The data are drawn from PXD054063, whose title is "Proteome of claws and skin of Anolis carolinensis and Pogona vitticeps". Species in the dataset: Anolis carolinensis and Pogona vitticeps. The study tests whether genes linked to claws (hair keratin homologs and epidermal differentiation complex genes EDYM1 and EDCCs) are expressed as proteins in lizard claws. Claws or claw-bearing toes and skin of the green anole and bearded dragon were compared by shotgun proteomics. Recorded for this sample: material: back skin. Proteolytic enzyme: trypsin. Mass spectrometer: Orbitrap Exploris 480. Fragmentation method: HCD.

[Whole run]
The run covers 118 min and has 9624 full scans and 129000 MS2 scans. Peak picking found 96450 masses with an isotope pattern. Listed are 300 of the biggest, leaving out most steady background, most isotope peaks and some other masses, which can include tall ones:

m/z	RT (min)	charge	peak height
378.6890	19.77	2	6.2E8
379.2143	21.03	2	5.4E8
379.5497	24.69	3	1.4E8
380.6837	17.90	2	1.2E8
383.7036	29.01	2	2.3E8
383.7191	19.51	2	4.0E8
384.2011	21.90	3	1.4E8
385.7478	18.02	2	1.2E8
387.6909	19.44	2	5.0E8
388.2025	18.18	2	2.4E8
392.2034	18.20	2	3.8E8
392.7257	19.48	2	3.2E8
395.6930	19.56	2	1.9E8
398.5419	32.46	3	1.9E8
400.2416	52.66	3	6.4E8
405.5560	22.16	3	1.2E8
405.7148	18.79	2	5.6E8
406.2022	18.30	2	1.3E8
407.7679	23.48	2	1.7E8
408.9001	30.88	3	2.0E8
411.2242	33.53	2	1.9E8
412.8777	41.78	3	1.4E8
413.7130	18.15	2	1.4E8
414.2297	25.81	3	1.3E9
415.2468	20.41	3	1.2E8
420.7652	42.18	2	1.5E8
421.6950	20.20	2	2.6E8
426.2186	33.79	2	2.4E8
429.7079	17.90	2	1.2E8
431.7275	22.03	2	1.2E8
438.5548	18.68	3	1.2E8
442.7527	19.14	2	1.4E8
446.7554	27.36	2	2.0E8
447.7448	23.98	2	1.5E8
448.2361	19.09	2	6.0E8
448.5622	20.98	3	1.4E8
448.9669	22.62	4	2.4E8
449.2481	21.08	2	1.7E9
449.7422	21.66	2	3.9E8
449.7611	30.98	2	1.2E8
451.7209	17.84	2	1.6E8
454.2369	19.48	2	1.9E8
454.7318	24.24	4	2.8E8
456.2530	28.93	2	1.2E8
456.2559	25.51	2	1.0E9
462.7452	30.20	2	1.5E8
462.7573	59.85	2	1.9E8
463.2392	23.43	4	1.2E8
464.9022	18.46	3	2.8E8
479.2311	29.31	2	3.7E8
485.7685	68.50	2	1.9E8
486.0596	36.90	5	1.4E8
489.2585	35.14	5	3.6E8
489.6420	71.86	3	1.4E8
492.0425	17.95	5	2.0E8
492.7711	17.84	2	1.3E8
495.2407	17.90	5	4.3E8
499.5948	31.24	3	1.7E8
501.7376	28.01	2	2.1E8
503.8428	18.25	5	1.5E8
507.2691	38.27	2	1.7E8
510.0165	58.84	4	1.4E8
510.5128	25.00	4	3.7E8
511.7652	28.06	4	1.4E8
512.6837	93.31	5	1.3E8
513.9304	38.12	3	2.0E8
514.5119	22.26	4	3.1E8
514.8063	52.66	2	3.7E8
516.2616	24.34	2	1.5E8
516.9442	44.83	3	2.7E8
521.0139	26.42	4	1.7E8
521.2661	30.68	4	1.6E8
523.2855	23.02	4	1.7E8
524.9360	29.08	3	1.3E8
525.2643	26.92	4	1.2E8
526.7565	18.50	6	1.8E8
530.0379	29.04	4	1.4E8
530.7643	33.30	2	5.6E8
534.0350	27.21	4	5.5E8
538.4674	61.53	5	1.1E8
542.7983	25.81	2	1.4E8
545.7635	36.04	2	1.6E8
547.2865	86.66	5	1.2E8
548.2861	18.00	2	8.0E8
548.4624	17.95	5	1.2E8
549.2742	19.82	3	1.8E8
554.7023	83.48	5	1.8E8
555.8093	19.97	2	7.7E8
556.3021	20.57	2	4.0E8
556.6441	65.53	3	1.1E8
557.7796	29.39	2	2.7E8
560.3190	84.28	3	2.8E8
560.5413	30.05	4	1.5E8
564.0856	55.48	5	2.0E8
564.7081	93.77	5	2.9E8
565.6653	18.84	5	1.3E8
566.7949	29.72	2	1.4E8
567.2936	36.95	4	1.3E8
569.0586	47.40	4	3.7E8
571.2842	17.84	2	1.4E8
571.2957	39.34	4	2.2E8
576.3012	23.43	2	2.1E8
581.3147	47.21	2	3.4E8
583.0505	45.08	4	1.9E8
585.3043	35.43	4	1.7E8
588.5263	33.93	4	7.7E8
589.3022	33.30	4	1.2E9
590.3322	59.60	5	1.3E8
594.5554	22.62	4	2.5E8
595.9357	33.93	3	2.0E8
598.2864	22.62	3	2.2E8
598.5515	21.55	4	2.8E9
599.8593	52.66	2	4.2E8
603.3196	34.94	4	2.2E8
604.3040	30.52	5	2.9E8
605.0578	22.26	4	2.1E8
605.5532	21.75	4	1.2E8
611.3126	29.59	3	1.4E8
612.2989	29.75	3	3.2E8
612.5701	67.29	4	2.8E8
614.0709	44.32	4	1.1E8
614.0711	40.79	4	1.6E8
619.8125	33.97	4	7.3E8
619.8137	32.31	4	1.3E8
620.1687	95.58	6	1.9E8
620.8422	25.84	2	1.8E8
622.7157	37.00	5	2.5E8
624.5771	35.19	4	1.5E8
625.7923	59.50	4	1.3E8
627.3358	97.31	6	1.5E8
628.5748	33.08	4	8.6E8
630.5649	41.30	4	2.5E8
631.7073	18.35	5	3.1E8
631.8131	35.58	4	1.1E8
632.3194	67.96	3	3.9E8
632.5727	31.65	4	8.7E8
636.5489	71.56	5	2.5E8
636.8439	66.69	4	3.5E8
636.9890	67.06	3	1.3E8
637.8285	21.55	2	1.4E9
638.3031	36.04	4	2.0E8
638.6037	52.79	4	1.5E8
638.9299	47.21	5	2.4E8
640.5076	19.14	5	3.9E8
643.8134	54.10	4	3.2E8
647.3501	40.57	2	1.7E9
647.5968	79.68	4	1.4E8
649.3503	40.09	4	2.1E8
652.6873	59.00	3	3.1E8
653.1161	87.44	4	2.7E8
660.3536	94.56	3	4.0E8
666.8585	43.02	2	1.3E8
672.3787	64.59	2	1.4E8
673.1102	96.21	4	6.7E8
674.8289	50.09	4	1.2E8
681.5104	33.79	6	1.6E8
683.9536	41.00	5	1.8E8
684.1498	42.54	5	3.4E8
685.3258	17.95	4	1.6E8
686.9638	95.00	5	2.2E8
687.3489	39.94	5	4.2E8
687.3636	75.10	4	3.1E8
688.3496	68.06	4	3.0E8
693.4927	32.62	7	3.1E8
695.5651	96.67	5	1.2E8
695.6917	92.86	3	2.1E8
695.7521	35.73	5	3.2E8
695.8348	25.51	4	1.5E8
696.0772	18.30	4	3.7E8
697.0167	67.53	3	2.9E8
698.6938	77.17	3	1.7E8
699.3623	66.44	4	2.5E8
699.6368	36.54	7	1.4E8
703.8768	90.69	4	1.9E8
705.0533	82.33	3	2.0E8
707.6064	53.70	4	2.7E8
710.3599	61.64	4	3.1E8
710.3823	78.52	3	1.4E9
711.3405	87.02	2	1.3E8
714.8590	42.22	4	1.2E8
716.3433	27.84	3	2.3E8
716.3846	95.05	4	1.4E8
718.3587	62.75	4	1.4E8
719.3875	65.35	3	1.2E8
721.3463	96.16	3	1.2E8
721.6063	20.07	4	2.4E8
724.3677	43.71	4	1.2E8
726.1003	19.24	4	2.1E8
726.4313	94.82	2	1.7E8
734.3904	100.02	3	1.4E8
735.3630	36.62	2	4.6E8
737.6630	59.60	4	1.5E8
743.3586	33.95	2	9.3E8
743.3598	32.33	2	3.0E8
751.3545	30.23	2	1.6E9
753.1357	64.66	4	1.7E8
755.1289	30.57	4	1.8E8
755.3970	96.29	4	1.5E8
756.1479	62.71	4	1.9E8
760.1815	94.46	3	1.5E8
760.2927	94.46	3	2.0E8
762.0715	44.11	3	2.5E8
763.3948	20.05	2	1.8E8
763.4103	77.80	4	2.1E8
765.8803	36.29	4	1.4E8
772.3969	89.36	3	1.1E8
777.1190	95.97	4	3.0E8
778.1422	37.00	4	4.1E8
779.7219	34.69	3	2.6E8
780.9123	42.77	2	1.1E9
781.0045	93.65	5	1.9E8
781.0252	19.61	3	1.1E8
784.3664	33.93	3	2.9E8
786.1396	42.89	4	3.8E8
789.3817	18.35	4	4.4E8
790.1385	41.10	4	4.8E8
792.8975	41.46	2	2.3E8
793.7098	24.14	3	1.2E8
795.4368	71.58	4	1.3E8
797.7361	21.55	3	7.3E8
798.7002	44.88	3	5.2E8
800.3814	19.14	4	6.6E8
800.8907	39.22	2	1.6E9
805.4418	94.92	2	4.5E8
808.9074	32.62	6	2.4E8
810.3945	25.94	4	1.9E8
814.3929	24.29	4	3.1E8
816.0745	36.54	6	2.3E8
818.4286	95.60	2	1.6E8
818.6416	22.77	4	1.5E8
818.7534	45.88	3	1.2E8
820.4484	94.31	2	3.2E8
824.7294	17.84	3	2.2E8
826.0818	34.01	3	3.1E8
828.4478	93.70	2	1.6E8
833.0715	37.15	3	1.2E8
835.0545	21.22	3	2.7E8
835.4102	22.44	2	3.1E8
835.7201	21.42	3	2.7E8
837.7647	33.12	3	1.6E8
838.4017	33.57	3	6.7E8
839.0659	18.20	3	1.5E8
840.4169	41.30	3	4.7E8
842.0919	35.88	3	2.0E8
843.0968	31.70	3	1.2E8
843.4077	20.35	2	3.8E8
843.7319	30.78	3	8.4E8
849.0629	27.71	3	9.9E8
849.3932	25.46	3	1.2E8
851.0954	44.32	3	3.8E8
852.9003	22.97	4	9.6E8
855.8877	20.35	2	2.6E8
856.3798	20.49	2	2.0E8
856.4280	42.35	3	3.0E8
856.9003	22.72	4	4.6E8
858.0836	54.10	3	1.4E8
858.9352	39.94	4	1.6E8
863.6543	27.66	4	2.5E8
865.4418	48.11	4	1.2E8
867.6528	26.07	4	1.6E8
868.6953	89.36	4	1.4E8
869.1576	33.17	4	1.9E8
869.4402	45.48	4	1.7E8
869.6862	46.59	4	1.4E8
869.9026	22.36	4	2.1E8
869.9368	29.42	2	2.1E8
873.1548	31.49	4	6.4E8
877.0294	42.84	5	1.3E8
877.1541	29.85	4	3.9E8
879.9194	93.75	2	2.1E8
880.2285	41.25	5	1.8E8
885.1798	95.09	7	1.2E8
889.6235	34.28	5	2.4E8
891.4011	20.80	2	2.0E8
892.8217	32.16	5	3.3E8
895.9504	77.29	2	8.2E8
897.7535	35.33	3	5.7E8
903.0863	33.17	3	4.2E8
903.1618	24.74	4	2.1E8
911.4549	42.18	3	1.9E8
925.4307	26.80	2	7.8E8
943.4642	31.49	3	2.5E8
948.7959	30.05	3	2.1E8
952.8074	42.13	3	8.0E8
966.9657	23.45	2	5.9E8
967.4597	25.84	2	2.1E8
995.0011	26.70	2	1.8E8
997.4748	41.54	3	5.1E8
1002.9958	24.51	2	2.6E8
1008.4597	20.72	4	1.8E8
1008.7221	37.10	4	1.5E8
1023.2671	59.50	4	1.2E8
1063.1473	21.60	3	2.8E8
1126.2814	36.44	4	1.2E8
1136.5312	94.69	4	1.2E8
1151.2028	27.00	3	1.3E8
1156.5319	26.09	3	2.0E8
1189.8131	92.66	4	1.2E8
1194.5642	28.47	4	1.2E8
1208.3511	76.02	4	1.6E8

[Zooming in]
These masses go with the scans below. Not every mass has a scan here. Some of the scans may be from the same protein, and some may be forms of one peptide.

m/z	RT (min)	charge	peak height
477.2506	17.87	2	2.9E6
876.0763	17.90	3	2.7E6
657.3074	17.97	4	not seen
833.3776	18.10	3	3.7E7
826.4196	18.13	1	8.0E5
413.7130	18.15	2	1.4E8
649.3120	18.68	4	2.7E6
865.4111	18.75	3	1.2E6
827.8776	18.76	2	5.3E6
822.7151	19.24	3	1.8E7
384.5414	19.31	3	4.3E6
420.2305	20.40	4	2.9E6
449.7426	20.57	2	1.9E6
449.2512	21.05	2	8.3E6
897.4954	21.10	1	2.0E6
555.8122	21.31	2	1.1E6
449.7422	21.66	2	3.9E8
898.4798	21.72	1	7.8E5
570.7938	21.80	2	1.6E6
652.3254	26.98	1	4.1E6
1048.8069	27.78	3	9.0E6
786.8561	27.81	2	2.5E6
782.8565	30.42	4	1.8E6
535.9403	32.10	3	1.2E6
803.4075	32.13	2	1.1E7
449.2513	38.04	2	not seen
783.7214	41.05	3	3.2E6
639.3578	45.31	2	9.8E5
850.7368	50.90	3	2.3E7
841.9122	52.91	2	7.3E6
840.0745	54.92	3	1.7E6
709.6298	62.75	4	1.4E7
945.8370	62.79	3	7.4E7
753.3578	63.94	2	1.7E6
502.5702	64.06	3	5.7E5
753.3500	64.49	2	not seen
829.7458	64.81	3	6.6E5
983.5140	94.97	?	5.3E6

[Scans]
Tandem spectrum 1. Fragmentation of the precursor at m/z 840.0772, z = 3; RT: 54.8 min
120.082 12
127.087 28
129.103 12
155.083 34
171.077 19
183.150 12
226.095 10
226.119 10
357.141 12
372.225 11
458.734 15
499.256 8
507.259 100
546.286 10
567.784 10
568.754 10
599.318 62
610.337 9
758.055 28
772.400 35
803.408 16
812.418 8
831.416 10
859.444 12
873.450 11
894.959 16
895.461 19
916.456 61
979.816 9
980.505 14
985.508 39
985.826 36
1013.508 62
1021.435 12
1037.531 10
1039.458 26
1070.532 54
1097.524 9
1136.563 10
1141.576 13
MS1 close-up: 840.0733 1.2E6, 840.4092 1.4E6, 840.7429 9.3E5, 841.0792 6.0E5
Top hit: GADGSNGPTGPAGPIGAAGPP(ox)GFP(ox)GGPGAK, long shot
Annotation: imm(F) (120.082); internal GP-CO (127.087); y1-H2O (129.103); internal GP (155.083); internal P(ox)G (171.077); internal GPA (226.119); y4 (372.225); y10 2+ (458.734); y11 2+ (507.259); y7 (599.318); y9 (803.408); y10 (916.456); y23 2+ (980.505); y11 (1013.508); b13-H2O (1021.435); b13 (1039.458); y12 (1070.532); y13 (1141.576)

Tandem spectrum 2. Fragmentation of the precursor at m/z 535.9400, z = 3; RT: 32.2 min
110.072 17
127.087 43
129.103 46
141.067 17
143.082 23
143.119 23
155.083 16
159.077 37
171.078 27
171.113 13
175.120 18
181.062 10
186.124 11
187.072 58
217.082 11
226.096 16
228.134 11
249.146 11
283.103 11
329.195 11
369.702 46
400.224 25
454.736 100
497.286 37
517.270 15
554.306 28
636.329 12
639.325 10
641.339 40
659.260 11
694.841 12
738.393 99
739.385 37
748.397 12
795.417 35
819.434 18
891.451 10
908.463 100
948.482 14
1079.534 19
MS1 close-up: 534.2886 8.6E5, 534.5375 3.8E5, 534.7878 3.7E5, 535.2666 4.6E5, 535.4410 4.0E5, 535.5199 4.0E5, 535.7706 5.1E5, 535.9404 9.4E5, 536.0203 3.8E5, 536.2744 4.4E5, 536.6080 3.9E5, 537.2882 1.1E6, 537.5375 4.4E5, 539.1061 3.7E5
Top hit: GEIGAVGNP(ox)GPSGPAGPR, very likely
Annotation: internal GP-CO (127.087); internal P(ox)G-CO (143.082); internal IG-CO (143.119); internal GP (155.083); a2 (159.077); internal P(ox)G (171.078); internal IG (171.113); y1 (175.120); b2 (187.072); internal GAV (228.134); y5 2+ (249.146); y3 (329.195); y8 2+ (369.702); y10 2+ (454.736); y5 (497.286); y6 (554.306); y7 (641.339); y8 (738.393); y9 (795.417); y10 (908.463); y12 (1079.534)

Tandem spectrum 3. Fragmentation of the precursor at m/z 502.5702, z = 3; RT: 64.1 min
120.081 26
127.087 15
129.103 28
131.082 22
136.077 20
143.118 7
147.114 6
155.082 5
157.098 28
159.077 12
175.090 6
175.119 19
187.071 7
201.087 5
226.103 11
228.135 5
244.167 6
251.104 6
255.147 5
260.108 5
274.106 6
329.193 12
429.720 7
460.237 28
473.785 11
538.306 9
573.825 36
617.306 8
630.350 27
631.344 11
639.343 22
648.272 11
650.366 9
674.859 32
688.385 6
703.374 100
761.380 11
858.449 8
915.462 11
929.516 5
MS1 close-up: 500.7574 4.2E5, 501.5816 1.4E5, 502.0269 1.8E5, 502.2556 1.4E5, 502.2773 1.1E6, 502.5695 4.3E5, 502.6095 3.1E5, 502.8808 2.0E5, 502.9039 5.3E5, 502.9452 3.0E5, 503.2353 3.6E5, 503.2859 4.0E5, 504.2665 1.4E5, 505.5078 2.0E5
Top hit: SADYGPGPMGIMGPR, near certain
Annotation: a2 (131.082); imm(Y) (136.077); b2 (159.077); y1 (175.119); y2-NH3 (255.147); b3 (274.106); y3 (329.193); y8 2+ (429.720); y4 (460.237); y6 (630.350); b7 (648.272); y7 (761.380); y8 (858.449); y9 (915.462)

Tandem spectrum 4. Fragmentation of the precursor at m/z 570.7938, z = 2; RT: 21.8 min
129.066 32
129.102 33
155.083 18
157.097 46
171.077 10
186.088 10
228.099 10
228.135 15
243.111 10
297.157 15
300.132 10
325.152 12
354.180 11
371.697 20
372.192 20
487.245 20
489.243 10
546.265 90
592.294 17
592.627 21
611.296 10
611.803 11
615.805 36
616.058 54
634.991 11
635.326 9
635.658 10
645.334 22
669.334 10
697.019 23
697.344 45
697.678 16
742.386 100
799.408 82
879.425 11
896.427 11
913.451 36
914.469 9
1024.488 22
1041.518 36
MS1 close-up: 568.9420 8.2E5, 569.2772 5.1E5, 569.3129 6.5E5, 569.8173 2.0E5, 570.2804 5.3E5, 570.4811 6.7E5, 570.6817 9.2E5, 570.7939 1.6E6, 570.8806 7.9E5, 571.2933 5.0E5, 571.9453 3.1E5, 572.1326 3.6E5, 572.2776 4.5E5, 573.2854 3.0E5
Top hit: VGANGPVGARGAD, near certain
Annotation: internal GA (129.066); a2 (129.102); internal GP (155.083); b2 (157.097); internal AN (186.088); b3 (228.135); internal GAN (243.111); internal GANG (300.132); b4-NH3 (325.152); y8 2+ (371.697); y5 (489.243); y6 (546.265); y7 (645.334); y8 (742.386); y9 (799.408); y10-NH3 (896.427); y10 (913.451); y12-NH3 (1024.488); y12 (1041.518)

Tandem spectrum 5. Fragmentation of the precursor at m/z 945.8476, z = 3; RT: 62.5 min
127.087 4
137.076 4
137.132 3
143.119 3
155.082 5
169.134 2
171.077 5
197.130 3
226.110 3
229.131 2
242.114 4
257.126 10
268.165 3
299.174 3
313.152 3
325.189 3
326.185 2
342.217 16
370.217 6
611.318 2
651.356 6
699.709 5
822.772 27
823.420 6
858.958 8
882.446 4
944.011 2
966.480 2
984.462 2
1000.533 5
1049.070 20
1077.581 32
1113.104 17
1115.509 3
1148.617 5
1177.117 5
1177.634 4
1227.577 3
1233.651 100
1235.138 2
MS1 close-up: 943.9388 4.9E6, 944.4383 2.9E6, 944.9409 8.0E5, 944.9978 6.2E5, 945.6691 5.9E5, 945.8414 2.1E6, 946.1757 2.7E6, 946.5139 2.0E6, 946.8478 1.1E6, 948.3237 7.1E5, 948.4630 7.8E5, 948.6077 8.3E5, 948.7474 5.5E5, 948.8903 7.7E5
Top hit: GAAGLP(ox)GAAGPP(ox)GLP(ox)GPRGILGAP(ox)GPSGPAGAR, long shot
Annotation: internal GP-CO (127.087); internal GP (155.082); internal P(ox)G (171.077); y2-NH3 (229.131); internal P(ox)GA (242.114); b4 (257.126); internal P(ox)GAA (313.152); b8 (611.318); y19 2+ (858.958); y10 (882.446); y21 2+ (944.011); y22 2+ (1000.533); y23 2+ (1049.070); y24 2+ (1077.581); y25 2+ (1113.104); y26 2+ (1148.617); y28 2+ (1233.651)

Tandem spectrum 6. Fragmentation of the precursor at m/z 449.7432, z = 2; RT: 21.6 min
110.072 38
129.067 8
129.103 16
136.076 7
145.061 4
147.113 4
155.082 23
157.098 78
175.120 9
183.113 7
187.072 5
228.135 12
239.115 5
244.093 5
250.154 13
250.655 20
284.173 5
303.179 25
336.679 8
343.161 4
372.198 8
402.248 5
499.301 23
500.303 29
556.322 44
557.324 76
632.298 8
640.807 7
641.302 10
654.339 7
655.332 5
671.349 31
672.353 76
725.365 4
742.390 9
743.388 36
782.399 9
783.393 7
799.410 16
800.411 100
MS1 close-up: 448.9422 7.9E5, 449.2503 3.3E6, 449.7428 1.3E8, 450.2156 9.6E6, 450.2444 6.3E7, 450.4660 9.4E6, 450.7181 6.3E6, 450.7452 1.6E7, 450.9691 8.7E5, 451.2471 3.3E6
Compared with scan 4, this peptide measures about 242.10 Da lighter. The peaks in common include scan 4's b2 and b3. Moved by the same mass: that scan's y10 to 671.349 (y7 here), y12 to 799.410 (y9 here).
Top hit: VGAN(deam)GPVGAR, near certain
Annotation: a2 (129.103); b2 (157.098); y1 (175.120); b3 (228.135); internal GAN(deam) (244.093); y5 2+ (250.154); y3 (303.179); b4 (343.161); y4 (402.248); y5 (499.301); y6 (556.322); y7 (671.349); y8-NH3 (725.365); y8 (742.390); y9 (799.410)

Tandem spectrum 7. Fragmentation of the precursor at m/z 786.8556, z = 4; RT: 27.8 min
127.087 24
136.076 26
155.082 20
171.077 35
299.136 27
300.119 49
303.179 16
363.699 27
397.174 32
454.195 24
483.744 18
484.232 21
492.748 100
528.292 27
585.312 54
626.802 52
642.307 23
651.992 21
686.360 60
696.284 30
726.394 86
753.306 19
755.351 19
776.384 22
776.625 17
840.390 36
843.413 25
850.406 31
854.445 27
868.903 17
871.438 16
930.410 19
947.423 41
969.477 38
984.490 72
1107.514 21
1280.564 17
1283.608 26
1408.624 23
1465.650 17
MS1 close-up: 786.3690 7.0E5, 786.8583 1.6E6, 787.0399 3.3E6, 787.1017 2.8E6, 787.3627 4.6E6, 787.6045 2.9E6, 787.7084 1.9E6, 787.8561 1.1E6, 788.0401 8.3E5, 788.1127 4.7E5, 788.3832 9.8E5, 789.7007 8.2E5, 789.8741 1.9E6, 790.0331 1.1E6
Top hit: GPP(ox)GPNGPP(ox)GSP(ox)GYQGPP(ox)GEP(ox)GEP(ox)GQTGPQGAR, long shot
Annotation: a2 (127.087); imm(Y) (136.076); b2 (155.082); internal P(ox)G (171.077); internal P(ox)GQ (299.136); internal P(ox)GE (300.119); y3 (303.179); internal PP(ox)GE (397.174); y10-H2O 2+ (483.744); y10-NH3 2+ (484.232); y10 2+ (492.748); y5 (528.292); y6 (585.312); y13 2+ (642.307); y7 (686.360); y17 2+ (840.390); y18 2+ (868.903); y9 (871.438); b11-NH3 (930.410); b11 (947.423); y10 (984.490); b14 (1280.564); y13 (1283.608); b15 (1408.624); b16 (1465.650)

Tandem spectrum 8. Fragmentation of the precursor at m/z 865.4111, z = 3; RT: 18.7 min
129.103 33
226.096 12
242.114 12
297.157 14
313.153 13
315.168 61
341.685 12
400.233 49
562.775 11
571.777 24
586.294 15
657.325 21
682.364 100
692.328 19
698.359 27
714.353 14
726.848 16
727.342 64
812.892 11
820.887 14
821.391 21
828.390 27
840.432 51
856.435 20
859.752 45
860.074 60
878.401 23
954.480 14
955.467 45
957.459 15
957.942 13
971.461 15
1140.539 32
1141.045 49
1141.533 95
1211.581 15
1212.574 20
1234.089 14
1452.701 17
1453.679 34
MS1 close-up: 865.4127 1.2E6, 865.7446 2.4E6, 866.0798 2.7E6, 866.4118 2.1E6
Top hit: KGEP(ox)GTAGNKGEP(ox)GAAGENGTPGQPGAR, long shot
Annotation: internal P(ox)GA (242.114); b3-H2O (297.157); internal P(ox)GAA (313.153); b3 (315.168); y7 2+ (341.685); y4 (400.233); b12-H2O 2+ (562.775); b12 2+ (571.777); b6 (586.294); b7 (657.325); y7 (682.364); b15 2+ (692.328); b8 (714.353); y16 2+ (726.848); b18 2+ (820.887); b18 2+ M+1 (821.391); b9 (828.390); y9 (840.432); precursor-NH3 3+ (859.752); y10 (954.480); y12 (1140.539); y13 (1211.581); y13 M+1 (1212.574); y16 (1452.701)

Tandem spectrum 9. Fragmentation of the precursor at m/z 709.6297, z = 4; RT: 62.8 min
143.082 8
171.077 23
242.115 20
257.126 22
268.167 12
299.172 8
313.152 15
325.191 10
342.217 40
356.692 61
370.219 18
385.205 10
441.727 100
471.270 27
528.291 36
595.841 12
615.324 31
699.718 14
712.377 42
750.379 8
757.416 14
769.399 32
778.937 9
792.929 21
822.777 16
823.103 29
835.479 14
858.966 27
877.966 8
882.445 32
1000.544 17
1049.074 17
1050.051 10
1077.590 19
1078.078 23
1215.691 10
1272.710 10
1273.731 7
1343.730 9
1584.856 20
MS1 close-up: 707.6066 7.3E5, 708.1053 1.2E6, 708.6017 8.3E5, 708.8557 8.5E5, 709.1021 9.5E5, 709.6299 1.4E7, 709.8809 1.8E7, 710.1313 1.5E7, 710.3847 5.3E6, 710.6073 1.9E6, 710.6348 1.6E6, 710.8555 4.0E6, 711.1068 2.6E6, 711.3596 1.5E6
Top hit: GAAGLP(ox)GAAGPP(ox)GLP(ox)GPRGILGAP(ox)GPSGPAGAR, long shot
Annotation: internal AA (143.082); internal P(ox)G (171.077); internal P(ox)GA (242.115); b4 (257.126); internal P(ox)GAA (313.152); y8 2+ (356.692); y9 2+ (385.205); y10 2+ (441.727); y5 (471.270); y6 (528.291); y7 (615.324); y23 3+ (699.718); y8 (712.377); y9 (769.399); y28 3+ (822.777); y19 2+ (858.966); y10 (882.445); y22 2+ (1000.544); y23 2+ (1049.074); y24 2+ (1077.590)

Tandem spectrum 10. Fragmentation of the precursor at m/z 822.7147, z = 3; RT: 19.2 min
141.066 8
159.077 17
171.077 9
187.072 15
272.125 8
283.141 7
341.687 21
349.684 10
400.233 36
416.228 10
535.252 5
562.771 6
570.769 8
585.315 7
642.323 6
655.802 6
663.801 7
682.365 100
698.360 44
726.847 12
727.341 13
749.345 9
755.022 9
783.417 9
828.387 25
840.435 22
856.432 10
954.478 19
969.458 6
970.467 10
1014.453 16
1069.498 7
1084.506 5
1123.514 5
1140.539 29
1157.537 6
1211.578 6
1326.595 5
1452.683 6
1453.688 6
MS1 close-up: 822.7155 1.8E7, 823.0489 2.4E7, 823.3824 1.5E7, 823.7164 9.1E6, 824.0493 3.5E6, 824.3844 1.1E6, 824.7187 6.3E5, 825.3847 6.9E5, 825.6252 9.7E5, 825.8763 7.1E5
Top hit: GEP(ox)GTAGNKGEP(ox)GAAGENGTPGQPGAR, long shot
Annotation: a2 (159.077); internal P(ox)G (171.077); b2 (187.072); a3 (272.125); internal PGQ (283.141); y7 2+ (341.687); y4 (400.233); y6 (585.315); b15 2+ (663.801); y7 (682.365); y16 2+ (726.847); y8 (783.417); b9 (828.387); y9 (840.435); y10 (954.478); y21 2+ (969.458); b11 (1014.453); y12-NH3 (1123.514); y12 (1140.539); y13 (1211.578); b15 (1326.595); y16 (1452.683); y16 M+1 (1453.688)

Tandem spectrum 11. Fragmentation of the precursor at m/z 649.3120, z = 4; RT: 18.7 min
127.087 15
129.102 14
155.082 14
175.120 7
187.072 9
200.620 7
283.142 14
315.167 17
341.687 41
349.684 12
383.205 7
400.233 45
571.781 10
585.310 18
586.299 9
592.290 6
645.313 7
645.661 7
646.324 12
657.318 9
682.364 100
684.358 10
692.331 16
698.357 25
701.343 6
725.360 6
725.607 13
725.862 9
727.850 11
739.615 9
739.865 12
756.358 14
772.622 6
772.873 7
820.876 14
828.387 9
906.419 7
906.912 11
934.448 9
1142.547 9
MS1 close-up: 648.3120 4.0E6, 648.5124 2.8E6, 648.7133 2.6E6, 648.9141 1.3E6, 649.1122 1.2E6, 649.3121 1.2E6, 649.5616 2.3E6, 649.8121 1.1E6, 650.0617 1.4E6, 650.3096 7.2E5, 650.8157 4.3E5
Top hit: KGEP(ox)GTAGNKGEP(ox)GAAGENGTPGQPGAR, long shot
Annotation: internal PG-CO (127.087); internal PG (155.082); y1 (175.120); internal GE (187.072); y4 2+ (200.620); internal PGQ (283.142); b3 (315.167); y7 2+ (341.687); y4-NH3 (383.205); y4 (400.233); b12 2+ (571.781); y6 (585.310); b7 (657.318); y7 (682.364); b15 2+ (692.331); b16 2+ (727.850); b17 2+ (756.358); b18 2+ (820.876); b9 (828.387); b20 2+ (906.419); b20 2+ M+1 (906.912); b12 (1142.547)

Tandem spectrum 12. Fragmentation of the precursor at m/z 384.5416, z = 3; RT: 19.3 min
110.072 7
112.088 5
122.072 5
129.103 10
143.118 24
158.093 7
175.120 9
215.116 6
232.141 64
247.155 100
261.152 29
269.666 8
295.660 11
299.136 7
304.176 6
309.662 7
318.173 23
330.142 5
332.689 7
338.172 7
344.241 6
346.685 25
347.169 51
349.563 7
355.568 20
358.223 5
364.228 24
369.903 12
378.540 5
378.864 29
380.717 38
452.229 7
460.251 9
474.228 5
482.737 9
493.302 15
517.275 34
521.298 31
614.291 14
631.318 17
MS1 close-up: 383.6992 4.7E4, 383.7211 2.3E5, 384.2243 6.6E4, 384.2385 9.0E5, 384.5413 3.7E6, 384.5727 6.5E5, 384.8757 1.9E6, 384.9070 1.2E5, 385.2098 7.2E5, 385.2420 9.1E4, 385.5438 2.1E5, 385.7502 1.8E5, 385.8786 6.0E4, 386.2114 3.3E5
Top hit: GIRGHNGLDGR, near certain
Annotation: imm(H) (110.072); imm(R-NH3) (112.088); a2 (143.118); y1-NH3 (158.093); y1 (175.120); y2-NH3 (215.116); y2 (232.141); b5 2+ (261.152); b6-NH3 2+ (309.662); b6 2+ (318.173); y3-NH3 (330.142); b7-NH3 2+ (338.172); b7 2+ (346.685); y3 (347.169); precursor-H2O 3+ (378.540); precursor-NH3 3+ (378.864); b9-NH3 2+ (452.229); y4 (460.251); y9-NH3 2+ (482.737); a5 (493.302); y5 (517.275); b5 (521.298); y6-NH3 (614.291); y6 (631.318)

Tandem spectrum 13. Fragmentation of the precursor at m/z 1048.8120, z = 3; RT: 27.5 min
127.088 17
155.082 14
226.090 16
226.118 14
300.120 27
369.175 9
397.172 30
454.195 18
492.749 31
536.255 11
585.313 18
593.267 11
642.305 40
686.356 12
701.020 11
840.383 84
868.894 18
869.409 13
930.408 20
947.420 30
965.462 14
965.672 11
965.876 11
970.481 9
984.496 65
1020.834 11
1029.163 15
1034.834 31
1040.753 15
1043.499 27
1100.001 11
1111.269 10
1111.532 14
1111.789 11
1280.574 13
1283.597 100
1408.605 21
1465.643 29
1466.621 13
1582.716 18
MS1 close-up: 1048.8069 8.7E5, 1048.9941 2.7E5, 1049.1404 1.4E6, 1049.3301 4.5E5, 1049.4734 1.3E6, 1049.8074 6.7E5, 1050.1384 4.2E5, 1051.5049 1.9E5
Top hit: GPP(ox)GPNGP(ox)PGSP(ox)GYQGPP(ox)GEP(ox)GEP(ox)GQTGPQGAR, long shot; else GPPGP(ox)NGPP(ox)GSP(ox)GYQGPP(ox)GEP(ox)GEP(ox)GQTGPQGAR, long shot
Annotation under the best match: a2 (127.088); b2 (155.082); internal PQ (226.118); internal P(ox)GE (300.120); internal PP(ox)GE (397.172); y10 2+ (492.749); b6 (536.255); y6 (585.313); b7 (593.267); y13 2+ (642.305); y7 (686.356); y17 2+ (840.383); y18 2+ (868.894); b11-NH3 (930.408); b11 (947.420); y10 (984.496); b14 (1280.574); y13 (1283.597); b15 (1408.605); b16 (1465.643); y16 (1582.716)

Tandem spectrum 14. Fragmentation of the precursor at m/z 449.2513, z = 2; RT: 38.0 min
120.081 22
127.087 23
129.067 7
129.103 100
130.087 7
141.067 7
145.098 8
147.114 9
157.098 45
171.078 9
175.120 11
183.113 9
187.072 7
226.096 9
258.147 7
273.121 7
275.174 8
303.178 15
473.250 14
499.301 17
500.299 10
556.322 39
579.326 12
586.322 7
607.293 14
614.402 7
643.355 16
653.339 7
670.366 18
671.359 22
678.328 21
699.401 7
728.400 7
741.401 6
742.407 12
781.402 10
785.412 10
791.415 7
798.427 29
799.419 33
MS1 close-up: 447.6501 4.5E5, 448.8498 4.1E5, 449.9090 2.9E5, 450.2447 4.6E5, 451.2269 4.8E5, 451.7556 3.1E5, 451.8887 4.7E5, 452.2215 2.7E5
Against scan 6, the neutral mass is about 0.98 Da lighter. The peaks in common include scan 6's b2, y1, y3, y5 and y6. Shifted by that mass: scan 6's y7 to 670.366, y8 to 741.401, y9 to 798.427.
Top hit: VGANGPVGAR, near certain
Annotation: internal GA (129.067); a2 (129.103); b2 (157.098); y1 (175.120); y3 (303.178); y5 (499.301); y6 (556.322); y7-NH3 (653.339); y7 (670.366); y8 (741.401); y9-NH3 (781.402); y9 (798.427)

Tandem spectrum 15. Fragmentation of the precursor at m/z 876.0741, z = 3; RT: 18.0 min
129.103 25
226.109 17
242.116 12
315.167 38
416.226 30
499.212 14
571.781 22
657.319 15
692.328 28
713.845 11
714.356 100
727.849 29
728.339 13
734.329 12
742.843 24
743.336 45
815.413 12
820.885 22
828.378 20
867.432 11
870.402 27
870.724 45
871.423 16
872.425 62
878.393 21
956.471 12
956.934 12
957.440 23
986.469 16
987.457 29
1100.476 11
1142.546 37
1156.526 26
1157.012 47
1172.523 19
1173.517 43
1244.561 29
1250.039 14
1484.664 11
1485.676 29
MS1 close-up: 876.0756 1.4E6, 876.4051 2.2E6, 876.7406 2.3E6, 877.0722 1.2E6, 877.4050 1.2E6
Top hit: KGEP(ox)GTAGNKGEP(ox)GAAGENGTP(ox)GQP(ox)GAR, long shot
Annotation: internal QP(ox) (242.116); b3 (315.167); y4 (416.226); internal P(ox)GAAGE (499.212); b12 2+ (571.781); b7 (657.319); b15 2+ (692.328); y7 (714.356); b16 2+ (727.849); y16-NH3 2+ (734.329); y16 2+ (742.843); y8 (815.413); b18 2+ (820.885); b9 (828.378); precursor-NH3 3+ (870.402); y9 (872.425); b10 (956.471); b21 2+ (956.934); b21 2+ M+1 (957.440); y10 (986.469); b12 (1142.546); y25 2+ (1156.526); y12 (1172.523); y16 (1484.664)

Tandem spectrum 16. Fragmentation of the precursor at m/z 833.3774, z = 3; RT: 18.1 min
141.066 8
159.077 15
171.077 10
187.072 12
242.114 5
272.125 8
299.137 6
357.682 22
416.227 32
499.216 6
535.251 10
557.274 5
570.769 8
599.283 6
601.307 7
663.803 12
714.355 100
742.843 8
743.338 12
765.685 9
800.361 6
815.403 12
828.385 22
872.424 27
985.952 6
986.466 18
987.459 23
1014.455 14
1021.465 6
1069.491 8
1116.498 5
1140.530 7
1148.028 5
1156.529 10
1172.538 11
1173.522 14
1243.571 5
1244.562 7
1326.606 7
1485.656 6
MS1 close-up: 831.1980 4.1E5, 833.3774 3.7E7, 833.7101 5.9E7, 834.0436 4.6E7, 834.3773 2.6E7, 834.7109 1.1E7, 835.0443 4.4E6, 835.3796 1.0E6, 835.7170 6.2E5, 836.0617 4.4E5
Top hit: GEP(ox)GTAGNKGEP(ox)GAAGENGTP(ox)GQP(ox)GAR, long shot
Annotation: a2 (159.077); internal P(ox)G (171.077); b2 (187.072); internal QP(ox) (242.114); a3 (272.125); internal P(ox)GQ (299.137); y7 2+ (357.682); y4 (416.227); b11-NH3 2+ (499.216); y6 (601.307); b15 2+ (663.803); y7 (714.355); y16 2+ (742.843); y16 2+ M+1 (743.338); y8 (815.403); b9 (828.385); y9 (872.424); y10 (986.466); b11 (1014.455); y25-NH3 2+ (1148.028); y25 2+ (1156.529); y12 (1172.538); y13 (1243.571); b15 (1326.606)

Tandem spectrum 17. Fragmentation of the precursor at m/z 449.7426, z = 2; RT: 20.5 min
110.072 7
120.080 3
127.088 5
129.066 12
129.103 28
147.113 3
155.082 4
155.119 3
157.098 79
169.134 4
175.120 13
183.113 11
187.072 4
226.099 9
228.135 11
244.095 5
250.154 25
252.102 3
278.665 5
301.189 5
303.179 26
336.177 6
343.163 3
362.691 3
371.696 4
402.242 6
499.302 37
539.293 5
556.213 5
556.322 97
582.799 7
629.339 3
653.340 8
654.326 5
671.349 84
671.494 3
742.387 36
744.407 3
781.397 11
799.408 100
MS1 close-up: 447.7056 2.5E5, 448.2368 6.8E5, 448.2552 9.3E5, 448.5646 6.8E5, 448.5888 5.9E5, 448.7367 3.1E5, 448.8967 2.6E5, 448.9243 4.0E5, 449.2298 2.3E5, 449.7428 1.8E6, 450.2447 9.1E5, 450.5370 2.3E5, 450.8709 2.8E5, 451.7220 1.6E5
Same precursor as scan 6. The peaks in common include scan 6's y1, y3, y5, y5 2+, y6, y7, y8 and y9.
Top hit: VGAN(deam)GPVGAR, near certain
Annotation: internal GP-CO (127.088); internal GA (129.066); a2 (129.103); internal GP (155.082); b2 (157.098); y1 (175.120); internal AN(deam) (187.072); b3 (228.135); internal GAN(deam) (244.095); y5 2+ (250.154); y6 2+ (278.665); y3 (303.179); y7 2+ (336.177); b4 (343.163); y8 2+ (371.696); y5 (499.302); y6-NH3 (539.293); y6 (556.322); y7-NH3 (654.326); y7 (671.349); y8 (742.387); y9 (799.408)

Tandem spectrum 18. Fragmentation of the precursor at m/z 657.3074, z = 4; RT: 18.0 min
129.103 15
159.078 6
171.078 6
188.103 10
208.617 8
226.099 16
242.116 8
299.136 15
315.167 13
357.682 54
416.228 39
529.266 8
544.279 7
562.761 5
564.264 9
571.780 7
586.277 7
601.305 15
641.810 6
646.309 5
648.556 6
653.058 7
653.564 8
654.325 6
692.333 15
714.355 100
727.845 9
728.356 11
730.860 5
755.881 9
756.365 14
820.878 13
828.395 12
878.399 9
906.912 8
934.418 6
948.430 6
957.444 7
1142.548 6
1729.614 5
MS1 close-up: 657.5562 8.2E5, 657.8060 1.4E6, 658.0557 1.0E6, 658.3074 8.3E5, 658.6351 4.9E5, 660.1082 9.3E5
Top hit: KGEP(ox)GTAGNKGEP(ox)GAAGENGTP(ox)GQP(ox)GAR, long shot
Annotation: internal GT (159.078); internal P(ox)G (171.078); y4 2+ (208.617); internal QP(ox) (242.116); internal P(ox)GQ (299.136); b3 (315.167); b8 2+ (357.682); y4 (416.228); y5 (544.279); b12-H2O 2+ (562.761); b12 2+ (571.780); b6 (586.277); y6 (601.305); precursor-NH3 4+ (653.058); b15 2+ (692.333); b8 (714.355); b16 2+ (727.845); b17 2+ (756.365); b18 2+ (820.878); b9 (828.395); b21-NH3 2+ (948.430); b12 (1142.548)

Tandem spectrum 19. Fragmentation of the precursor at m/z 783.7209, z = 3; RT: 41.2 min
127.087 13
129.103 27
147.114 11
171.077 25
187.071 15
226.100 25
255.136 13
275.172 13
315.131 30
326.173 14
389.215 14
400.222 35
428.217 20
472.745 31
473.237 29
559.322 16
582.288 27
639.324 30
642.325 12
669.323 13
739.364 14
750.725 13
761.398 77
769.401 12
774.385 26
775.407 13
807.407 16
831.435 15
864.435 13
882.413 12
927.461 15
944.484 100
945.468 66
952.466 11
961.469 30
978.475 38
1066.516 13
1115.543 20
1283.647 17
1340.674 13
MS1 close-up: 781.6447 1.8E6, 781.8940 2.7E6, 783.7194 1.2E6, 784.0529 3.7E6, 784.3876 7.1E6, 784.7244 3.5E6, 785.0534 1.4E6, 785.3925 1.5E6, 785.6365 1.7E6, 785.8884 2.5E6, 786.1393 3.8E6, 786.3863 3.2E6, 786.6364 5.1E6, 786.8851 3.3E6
Top hit: GEAGLP(ox)GASGPVGPAGNP(ox)GTNGINGAK, likely
Annotation: y1-H2O (129.103); y1 (147.114); internal P(ox)G (171.077); b2 (187.071); y3 (275.172); b4 (315.131); y4 (389.215); a5 (400.222); b5 (428.217); y10 2+ (472.745); y6 (559.322); y14 2+ (642.325); b8 (669.323); y9 (831.435); y10-NH3 (927.461); y10 (944.484); y22-H2O 2+ (952.466); y22 2+ (961.469); b13 (1066.516); y12 (1115.543); y14 (1283.647); y15 (1340.674)

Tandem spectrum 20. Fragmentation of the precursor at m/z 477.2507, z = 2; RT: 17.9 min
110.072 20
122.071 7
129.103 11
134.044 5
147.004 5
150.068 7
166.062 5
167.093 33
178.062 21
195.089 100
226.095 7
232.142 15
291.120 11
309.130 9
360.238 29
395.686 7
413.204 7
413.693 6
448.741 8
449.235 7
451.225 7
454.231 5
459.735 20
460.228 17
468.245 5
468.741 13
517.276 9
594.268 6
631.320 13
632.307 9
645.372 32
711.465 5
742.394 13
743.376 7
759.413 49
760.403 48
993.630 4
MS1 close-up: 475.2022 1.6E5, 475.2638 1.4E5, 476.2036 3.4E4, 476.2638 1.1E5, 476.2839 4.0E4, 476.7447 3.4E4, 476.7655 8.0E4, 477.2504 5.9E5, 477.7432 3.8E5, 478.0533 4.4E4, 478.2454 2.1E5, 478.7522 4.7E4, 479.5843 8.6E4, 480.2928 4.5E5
Top hit: GHNGLDGRK, near certain
Annotation: imm(H) (110.072); y1-H2O (129.103); a2 (167.093); b2 (195.089); b3-H2O (291.120); b3 (309.130); y3 (360.238); b8-NH3 2+ (395.686); y8 2+ (448.741); precursor-H2O 2+ (468.245); precursor-NH3 2+ (468.741); b6 (594.268); y6 (645.372); y7-NH3 (742.394); y7 (759.413)

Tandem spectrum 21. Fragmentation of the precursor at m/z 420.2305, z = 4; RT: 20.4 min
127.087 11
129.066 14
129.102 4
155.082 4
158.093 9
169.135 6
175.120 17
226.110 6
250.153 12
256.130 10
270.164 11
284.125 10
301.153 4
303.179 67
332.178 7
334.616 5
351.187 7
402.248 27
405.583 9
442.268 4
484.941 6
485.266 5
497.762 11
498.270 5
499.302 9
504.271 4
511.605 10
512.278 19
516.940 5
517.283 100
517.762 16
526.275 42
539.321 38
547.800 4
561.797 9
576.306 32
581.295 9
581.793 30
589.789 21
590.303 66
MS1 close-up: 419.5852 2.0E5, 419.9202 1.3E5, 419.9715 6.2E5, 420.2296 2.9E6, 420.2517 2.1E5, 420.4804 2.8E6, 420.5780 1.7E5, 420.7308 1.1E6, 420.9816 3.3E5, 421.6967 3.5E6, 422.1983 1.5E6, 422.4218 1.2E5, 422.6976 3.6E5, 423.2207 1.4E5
Compared with scan 14, the neutral mass is about 780.40 Da heavier. Recurring here: scan 14's y1, y3 and y5.
Top hit: GAPGERGRVGANGPVGAR, very likely
Annotation: internal PG-CO (127.087); b2 (129.066); internal PG (155.082); y1-NH3 (158.093); y1 (175.120); y5 2+ (250.153); internal PGE (284.125); y3 (303.179); y4 (402.248); y5 (499.302); y16 3+ (517.283); b12 2+ (561.797); b13-H2O 2+ (581.295); b13-NH3 2+ (581.793); b13 2+ (590.303)

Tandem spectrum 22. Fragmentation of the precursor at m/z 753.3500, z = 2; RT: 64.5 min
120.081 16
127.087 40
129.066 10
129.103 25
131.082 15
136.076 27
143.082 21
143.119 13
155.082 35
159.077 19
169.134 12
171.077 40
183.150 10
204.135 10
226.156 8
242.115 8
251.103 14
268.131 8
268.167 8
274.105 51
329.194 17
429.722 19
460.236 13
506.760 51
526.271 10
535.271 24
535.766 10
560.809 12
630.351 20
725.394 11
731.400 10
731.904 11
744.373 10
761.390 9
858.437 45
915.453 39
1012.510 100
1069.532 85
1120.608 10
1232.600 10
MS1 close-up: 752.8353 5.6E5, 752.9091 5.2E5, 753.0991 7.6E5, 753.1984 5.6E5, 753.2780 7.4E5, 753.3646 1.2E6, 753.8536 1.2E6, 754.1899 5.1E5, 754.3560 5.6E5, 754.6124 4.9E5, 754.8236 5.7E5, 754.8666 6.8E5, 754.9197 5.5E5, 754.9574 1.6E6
Same neutral mass as scan 3, in a different charge state and at about the same time. Shared peaks include scan 3's b2, b3, y3, y4, y7, y8, y8 2+ and y9.
Top hit: SADYGPGPMGIMGPR, near certain
Annotation: internal GP-CO (127.087); a2 (131.082); imm(Y) (136.076); internal GP (155.082); b2 (159.077); b3 (274.105); y3 (329.194); y8 2+ (429.722); y4 (460.236); y10 2+ (506.760); y11 2+ (535.271); y7 (761.390); y8 (858.437); y9 (915.453); y10 (1012.510); y11 (1069.532); y12 (1232.600)

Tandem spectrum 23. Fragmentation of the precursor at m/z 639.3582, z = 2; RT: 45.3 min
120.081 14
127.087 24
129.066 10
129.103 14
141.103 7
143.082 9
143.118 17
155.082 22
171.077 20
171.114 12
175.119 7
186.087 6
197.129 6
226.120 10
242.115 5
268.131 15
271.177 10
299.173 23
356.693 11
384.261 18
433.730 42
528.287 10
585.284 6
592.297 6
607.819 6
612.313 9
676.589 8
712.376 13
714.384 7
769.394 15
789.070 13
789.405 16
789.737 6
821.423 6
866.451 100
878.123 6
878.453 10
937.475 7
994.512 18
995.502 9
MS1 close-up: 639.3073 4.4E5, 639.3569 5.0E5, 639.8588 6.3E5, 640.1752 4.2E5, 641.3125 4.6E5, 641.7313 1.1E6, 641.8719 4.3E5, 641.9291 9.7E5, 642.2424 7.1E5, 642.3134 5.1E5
Top hit: GILGAPGPSGPAGAR, near certain
Annotation: internal PG-CO (127.087); internal GA (129.066); a2 (143.118); internal PG (155.082); b2 (171.114); y1 (175.119); internal GAP (226.120); internal GPS (242.115); y8 2+ (356.693); y10 2+ (433.730); y6 (528.287); y8 (712.376); y9 (769.394); y10 (866.451); y11 (937.475); y12 (994.512)

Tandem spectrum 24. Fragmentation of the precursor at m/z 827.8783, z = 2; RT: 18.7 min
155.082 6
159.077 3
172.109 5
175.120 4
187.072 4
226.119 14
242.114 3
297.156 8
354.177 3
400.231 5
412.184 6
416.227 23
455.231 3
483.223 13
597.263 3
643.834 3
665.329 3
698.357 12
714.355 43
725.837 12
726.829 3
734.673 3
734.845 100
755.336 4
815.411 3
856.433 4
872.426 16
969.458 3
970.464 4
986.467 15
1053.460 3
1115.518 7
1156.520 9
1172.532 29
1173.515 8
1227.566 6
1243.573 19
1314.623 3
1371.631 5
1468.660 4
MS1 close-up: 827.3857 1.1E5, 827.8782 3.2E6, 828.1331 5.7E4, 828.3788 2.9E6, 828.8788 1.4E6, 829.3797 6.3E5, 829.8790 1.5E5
Top hit: GEPGAAGENGTP(ox)GQP(ox)GAR, likely
Annotation: internal PG (155.082); a2 (159.077); y1 (175.120); b2 (187.072); internal PGA (226.119); internal QP(ox) (242.114); internal PGAA (297.156); internal PGAAG (354.177); b5 (412.184); y4 (416.227); b6 (483.223); y7 (714.355); y16-H2O 2+ (725.837); y16 2+ (734.845); y8 (815.411); y9 (872.426); y10 (986.467); y11 (1115.518); y12 (1172.532); y13 (1243.573); y14 (1314.623); y15 (1371.631)

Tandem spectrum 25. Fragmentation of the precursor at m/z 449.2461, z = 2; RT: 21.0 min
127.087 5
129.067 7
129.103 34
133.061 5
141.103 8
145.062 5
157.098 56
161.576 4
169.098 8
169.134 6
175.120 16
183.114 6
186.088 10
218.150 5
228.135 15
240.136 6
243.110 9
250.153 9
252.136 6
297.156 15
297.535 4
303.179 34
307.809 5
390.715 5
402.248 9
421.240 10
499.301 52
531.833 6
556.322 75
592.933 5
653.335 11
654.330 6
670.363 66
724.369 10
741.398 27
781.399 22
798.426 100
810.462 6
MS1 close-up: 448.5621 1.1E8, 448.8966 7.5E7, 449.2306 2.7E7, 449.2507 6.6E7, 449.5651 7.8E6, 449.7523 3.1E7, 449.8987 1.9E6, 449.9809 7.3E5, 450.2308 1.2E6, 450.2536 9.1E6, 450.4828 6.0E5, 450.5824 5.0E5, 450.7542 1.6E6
Same precursor as scan 14, but 17 min earlier. The peaks in common include scan 14's b2, y1, y3, y5, y6, y7, y8 and y9.
Top hit: VGANGPVGAR, very likely
Annotation: internal GA (129.067); a2 (129.103); b2 (157.098); y1 (175.120); internal AN (186.088); b3 (228.135); internal GAN (243.110); y5 2+ (250.153); y3 (303.179); y4 (402.248); y5 (499.301); y6 (556.322); y7-NH3 (653.335); y7 (670.363); y8-NH3 (724.369); y8 (741.398); y9-NH3 (781.399); y9 (798.426)

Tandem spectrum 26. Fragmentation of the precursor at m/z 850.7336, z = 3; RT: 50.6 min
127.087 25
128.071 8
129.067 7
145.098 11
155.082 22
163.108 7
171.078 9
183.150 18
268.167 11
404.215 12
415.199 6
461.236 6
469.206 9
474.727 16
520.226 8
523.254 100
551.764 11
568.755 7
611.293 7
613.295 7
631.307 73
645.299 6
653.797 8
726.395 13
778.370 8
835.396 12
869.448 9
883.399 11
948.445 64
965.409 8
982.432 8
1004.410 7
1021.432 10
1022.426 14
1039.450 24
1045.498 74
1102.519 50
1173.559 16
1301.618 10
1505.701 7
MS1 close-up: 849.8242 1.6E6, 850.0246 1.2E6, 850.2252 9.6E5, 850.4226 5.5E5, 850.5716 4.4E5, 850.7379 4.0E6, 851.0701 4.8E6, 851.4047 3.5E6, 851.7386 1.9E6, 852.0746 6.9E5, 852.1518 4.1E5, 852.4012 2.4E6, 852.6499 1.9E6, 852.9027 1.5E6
Top hit: no peptide assigned

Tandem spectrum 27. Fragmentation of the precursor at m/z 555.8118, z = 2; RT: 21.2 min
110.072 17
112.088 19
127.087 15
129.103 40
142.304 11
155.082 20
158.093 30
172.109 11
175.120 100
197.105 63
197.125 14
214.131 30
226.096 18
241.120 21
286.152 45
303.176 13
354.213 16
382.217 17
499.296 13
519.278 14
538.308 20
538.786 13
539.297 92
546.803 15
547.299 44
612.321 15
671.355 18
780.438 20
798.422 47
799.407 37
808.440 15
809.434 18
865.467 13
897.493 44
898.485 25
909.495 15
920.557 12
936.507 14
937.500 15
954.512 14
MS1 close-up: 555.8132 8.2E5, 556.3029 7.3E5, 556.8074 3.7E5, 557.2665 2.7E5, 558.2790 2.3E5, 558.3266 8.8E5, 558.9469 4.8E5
Relative to scan 14, this peptide measures about 213.12 Da heavier. Recurring here: that scan's y1, y3, y5 and y9.
Top hit: GRVGANGPVGAR, near certain
Annotation: imm(R-NH3) (112.088); internal GP-CO (127.087); internal GP (155.082); y1-NH3 (158.093); y1 (175.120); b2-NH3 (197.105); b2 (214.131); y3-NH3 (286.152); y3 (303.176); y5 (499.296); y6-NH3 (539.297); precursor-H2O 2+ (546.803); precursor-NH3 2+ (547.299); b7 (612.321); y9 (798.422); b9 (808.440); b10 (865.467); y10 (897.493); b11 (936.507)

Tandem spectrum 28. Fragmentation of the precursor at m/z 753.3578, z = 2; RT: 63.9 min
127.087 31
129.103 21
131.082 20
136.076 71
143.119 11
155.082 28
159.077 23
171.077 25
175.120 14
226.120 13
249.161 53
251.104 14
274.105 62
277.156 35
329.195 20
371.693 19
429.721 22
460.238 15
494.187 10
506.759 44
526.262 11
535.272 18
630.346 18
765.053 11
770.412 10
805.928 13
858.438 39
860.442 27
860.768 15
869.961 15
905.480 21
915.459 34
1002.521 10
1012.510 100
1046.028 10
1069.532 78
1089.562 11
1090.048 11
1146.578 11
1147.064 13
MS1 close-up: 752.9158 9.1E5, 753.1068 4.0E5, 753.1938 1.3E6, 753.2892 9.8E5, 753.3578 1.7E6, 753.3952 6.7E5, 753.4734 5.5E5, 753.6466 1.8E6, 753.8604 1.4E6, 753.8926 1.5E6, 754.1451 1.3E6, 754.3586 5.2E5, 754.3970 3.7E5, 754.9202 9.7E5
Same neutral mass as scan 3, at another charge and at about the same time. The peaks in common include that scan's b3, y1, y3, y4, y6, y8, y8 2+ and y9.
Top hit: SADYGPGPMGIMGPR, very likely
Annotation: internal GP-CO (127.087); a2 (131.082); imm(Y) (136.076); internal GP (155.082); b2 (159.077); y1 (175.120); b3 (274.105); y3 (329.195); y8 2+ (429.721); y4 (460.238); b5 (494.187); y10 2+ (506.759); y11 2+ (535.272); y6 (630.346); y8 (858.438); y9 (915.459); y10 (1012.510); y11 (1069.532)

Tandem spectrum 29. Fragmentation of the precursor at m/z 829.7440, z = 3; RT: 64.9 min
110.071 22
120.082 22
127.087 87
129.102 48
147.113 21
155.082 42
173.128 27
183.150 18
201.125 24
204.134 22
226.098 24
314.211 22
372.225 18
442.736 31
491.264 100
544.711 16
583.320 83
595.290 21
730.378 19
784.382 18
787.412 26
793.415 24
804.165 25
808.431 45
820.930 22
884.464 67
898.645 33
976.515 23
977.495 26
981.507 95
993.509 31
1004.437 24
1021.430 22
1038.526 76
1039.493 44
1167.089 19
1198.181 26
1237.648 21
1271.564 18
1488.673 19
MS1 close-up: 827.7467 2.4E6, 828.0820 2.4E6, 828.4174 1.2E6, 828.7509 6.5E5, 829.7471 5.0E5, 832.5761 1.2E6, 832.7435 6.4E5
Top hit: GADGSNGPTGPAGPIGAAGPPGFPGGPGAK as its M+1 isotope, likely; else GADGSN(deam)GPTGPAGPIGAAGPPGFPGGPGAK, long shot
Annotation under the best match: imm(F) (120.082); internal GP-CO (127.087); y1-H2O (129.102); y1 (147.113); internal GP (155.082); y2-NH3 (201.125); y4 (372.225); y10 2+ (442.736); y11 2+ (491.264); y7 (583.320); y9 (787.412); y10 (884.464); y11 (981.507); b13-H2O (1021.430); y15 (1237.648); b19-NH3 (1488.673)

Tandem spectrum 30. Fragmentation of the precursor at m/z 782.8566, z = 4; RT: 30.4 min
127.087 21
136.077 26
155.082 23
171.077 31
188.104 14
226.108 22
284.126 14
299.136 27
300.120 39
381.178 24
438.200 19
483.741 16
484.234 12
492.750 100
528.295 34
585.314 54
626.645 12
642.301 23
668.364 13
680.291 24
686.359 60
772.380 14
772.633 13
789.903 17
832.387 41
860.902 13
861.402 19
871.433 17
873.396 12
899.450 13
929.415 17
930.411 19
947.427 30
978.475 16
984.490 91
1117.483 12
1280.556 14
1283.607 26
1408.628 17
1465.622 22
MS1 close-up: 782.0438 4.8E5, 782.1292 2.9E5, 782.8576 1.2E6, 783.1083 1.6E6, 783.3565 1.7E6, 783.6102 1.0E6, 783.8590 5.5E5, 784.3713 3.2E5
Top hit: GPP(ox)GPNGPP(ox)GSP(ox)GYQGPPGEP(ox)GEP(ox)GQTGPQGAR, long shot
Annotation: a2 (127.087); imm(Y) (136.077); b2 (155.082); internal P(ox)G (171.077); internal PGE (284.126); internal P(ox)GQ (299.136); internal GEP(ox) (300.120); internal PPGE (381.178); y10-H2O 2+ (483.741); y10-NH3 2+ (484.234); y10 2+ (492.750); y5 (528.295); y6 (585.314); y13 2+ (642.301); y7 (686.359); y17 2+ (832.387); y18 2+ (860.902); y18 2+ M+1 (861.402); y9 (871.433); b11-H2O (929.415); b11-NH3 (930.411); b11 (947.427); y10 (984.490); b13 (1117.483); b14 (1280.556); y13 (1283.607); b15 (1408.628); b16 (1465.622)

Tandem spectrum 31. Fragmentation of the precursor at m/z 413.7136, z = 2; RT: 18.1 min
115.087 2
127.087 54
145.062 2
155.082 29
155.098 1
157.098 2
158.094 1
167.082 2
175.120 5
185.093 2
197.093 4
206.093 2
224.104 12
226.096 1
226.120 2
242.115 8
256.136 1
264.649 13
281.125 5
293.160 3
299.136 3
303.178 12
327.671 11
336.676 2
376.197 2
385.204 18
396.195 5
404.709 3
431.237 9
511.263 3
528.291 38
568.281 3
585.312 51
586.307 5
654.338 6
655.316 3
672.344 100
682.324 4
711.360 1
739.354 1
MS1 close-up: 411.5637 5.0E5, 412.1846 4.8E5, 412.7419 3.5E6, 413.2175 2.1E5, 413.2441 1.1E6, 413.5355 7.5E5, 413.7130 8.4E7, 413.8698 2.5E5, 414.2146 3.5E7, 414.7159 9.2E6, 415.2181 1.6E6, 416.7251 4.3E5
Top hit: GPSGPQGAR, near certain
Annotation: a2 (127.087); internal SG (145.062); b2 (155.082); internal PS-CO (157.098); y1-NH3 (158.094); internal PS-H2O (167.082); y1 (175.120); internal PS (185.093); b3-H2O (224.104); internal PQ (226.120); b3 (242.115); y5-NH3 2+ (256.136); y5 2+ (264.649); b4-H2O (281.125); y6 2+ (293.160); b4 (299.136); y3 (303.178); y7-H2O 2+ (327.671); y7 2+ (336.676); y8-H2O 2+ (376.197); y8 2+ (385.204); precursor-H2O 2+ (404.709); y4 (431.237); y5-NH3 (511.263); y5 (528.291); y6-NH3 (568.281); y6 (585.312); y7-H2O (654.338); y7-NH3 (655.316); y7 (672.344)

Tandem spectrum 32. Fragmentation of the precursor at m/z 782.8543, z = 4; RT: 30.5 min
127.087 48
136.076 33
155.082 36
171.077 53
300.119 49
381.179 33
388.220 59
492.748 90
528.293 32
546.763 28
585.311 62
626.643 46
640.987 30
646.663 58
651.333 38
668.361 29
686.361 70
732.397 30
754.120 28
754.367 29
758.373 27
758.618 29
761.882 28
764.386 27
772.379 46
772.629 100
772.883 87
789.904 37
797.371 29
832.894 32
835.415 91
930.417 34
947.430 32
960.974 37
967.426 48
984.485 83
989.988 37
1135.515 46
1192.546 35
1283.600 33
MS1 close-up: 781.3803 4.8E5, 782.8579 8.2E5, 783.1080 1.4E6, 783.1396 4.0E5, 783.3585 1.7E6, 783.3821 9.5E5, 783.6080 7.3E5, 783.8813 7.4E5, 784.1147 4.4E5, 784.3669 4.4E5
Top hit: GPP(ox)GPNGP(ox)PGSP(ox)GYQGPPGEP(ox)GEP(ox)GQTGPQGAR, long shot; else GPPGPNGP(ox)P(ox)GSP(ox)GYQGPPGEP(ox)GEP(ox)GQTGPQGAR, long shot; else GPPGP(ox)NGPP(ox)GSP(ox)GYQGPPGEP(ox)GEP(ox)GQTGPQGAR, long shot; else GPP(ox)GP(ox)NGPPGSP(ox)GYQGPPGEP(ox)GEP(ox)GQTGPQGAR, long shot
Annotation under the best match: a2 (127.087); imm(Y) (136.076); b2 (155.082); internal GEP(ox) (300.119); internal PPGE (381.179); y10 2+ (492.748); y5 (528.293); y6 (585.311); y7 (686.361); b11 (947.430); y10 (984.485); y13 (1283.600)

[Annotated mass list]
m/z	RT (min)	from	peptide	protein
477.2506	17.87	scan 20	GHNGLDGRK	COL1A2
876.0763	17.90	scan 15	KGEP(ox)GTAGNKGEP(ox)GAAGENGTP(ox)GQP(ox)GAR (only a guess)	COL1A2, if the peptide is right
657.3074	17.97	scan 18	KGEP(ox)GTAGNKGEP(ox)GAAGENGTP(ox)GQP(ox)GAR (only a guess)	COL1A2, if the peptide is right
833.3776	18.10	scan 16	GEP(ox)GTAGNKGEP(ox)GAAGENGTP(ox)GQP(ox)GAR (only a guess)	COL1A2, if the peptide is right
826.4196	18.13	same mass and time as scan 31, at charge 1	GPSGPQGAR	COL1A2
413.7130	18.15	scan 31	GPSGPQGAR	COL1A2
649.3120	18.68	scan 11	KGEP(ox)GTAGNKGEP(ox)GAAGENGTPGQPGAR (only a guess)	COL1A2, if the peptide is right
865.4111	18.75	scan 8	KGEP(ox)GTAGNKGEP(ox)GAAGENGTPGQPGAR (only a guess)	COL1A2, if the peptide is right
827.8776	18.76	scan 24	GEPGAAGENGTP(ox)GQP(ox)GAR (uncertain)	COL1A2, if the peptide is right
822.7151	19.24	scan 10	GEP(ox)GTAGNKGEP(ox)GAAGENGTPGQPGAR (only a guess)	COL1A2, if the peptide is right
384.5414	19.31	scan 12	GIRGHNGLDGR	COL1A2
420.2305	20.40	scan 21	GAPGERGRVGANGPVGAR	COL1A2
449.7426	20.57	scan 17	VGAN(deam)GPVGAR	COL1A2
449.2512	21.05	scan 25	VGANGPVGAR	COL1A2
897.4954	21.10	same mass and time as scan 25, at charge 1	VGANGPVGAR	COL1A2
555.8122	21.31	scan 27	GRVGANGPVGAR	COL1A2
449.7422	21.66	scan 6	VGAN(deam)GPVGAR	COL1A2
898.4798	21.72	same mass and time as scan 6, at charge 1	VGAN(deam)GPVGAR	COL1A2
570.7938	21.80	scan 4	VGANGPVGARGAD	COL1A2
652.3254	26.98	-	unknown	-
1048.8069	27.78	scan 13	GPP(ox)GPNGP(ox)PGSP(ox)GYQGPP(ox)GEP(ox)GEP(ox)GQTGPQGAR (only a guess)	COL1A2, if the peptide is right
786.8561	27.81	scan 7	GPP(ox)GPNGPP(ox)GSP(ox)GYQGPP(ox)GEP(ox)GEP(ox)GQTGPQGAR (only a guess)	COL1A2, if the peptide is right
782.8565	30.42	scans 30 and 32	GPP(ox)GPNGPP(ox)GSP(ox)GYQGPPGEP(ox)GEP(ox)GQTGPQGAR (only a guess)	COL1A2, if the peptide is right
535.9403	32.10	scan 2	GEIGAVGNP(ox)GPSGPAGPR	COL1A2
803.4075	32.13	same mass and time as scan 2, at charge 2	GEIGAVGNP(ox)GPSGPAGPR	COL1A2
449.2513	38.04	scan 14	VGANGPVGAR	COL1A2
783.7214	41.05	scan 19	GEAGLP(ox)GASGPVGPAGNP(ox)GTNGINGAK (uncertain)	COL1A2, if the peptide is right
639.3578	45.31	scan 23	GILGAPGPSGPAGAR	COL1A2
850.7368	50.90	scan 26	unknown	-
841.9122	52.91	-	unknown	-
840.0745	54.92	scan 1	GADGSNGPTGPAGPIGAAGPP(ox)GFP(ox)GGPGAK (only a guess)	COL1A2, if the peptide is right
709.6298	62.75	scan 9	GAAGLP(ox)GAAGPP(ox)GLP(ox)GPRGILGAP(ox)GPSGPAGAR (only a guess)	COL1A2, if the peptide is right
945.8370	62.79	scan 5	GAAGLP(ox)GAAGPP(ox)GLP(ox)GPRGILGAP(ox)GPSGPAGAR (only a guess)	COL1A2, if the peptide is right
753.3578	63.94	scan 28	SADYGPGPMGIMGPR	COL1A2
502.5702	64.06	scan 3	SADYGPGPMGIMGPR	COL1A2
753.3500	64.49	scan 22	SADYGPGPMGIMGPR	COL1A2
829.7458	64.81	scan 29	GADGSNGPTGPAGPIGAAGPPGFPGGPGAK as its M+1 isotope (uncertain)	COL1A2
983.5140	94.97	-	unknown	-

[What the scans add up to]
- Scans 2, 3, 4, 6, 12, 14, 17, 20, 21, 22, 23, 25, 27, 28, 29 and 31: 11 peptides of Collagen alpha-2(I) chain (COL1A2, A0ABM5GML4). These scans cover residues 66-80, 138-146, 159-170, 198-263 and 309-323 of its 1345 residues. Scans 1, 5, 7, 8, 9, 10, 11, 13, 15, 16, 18, 19, 24, 30 and 32 may belong here too.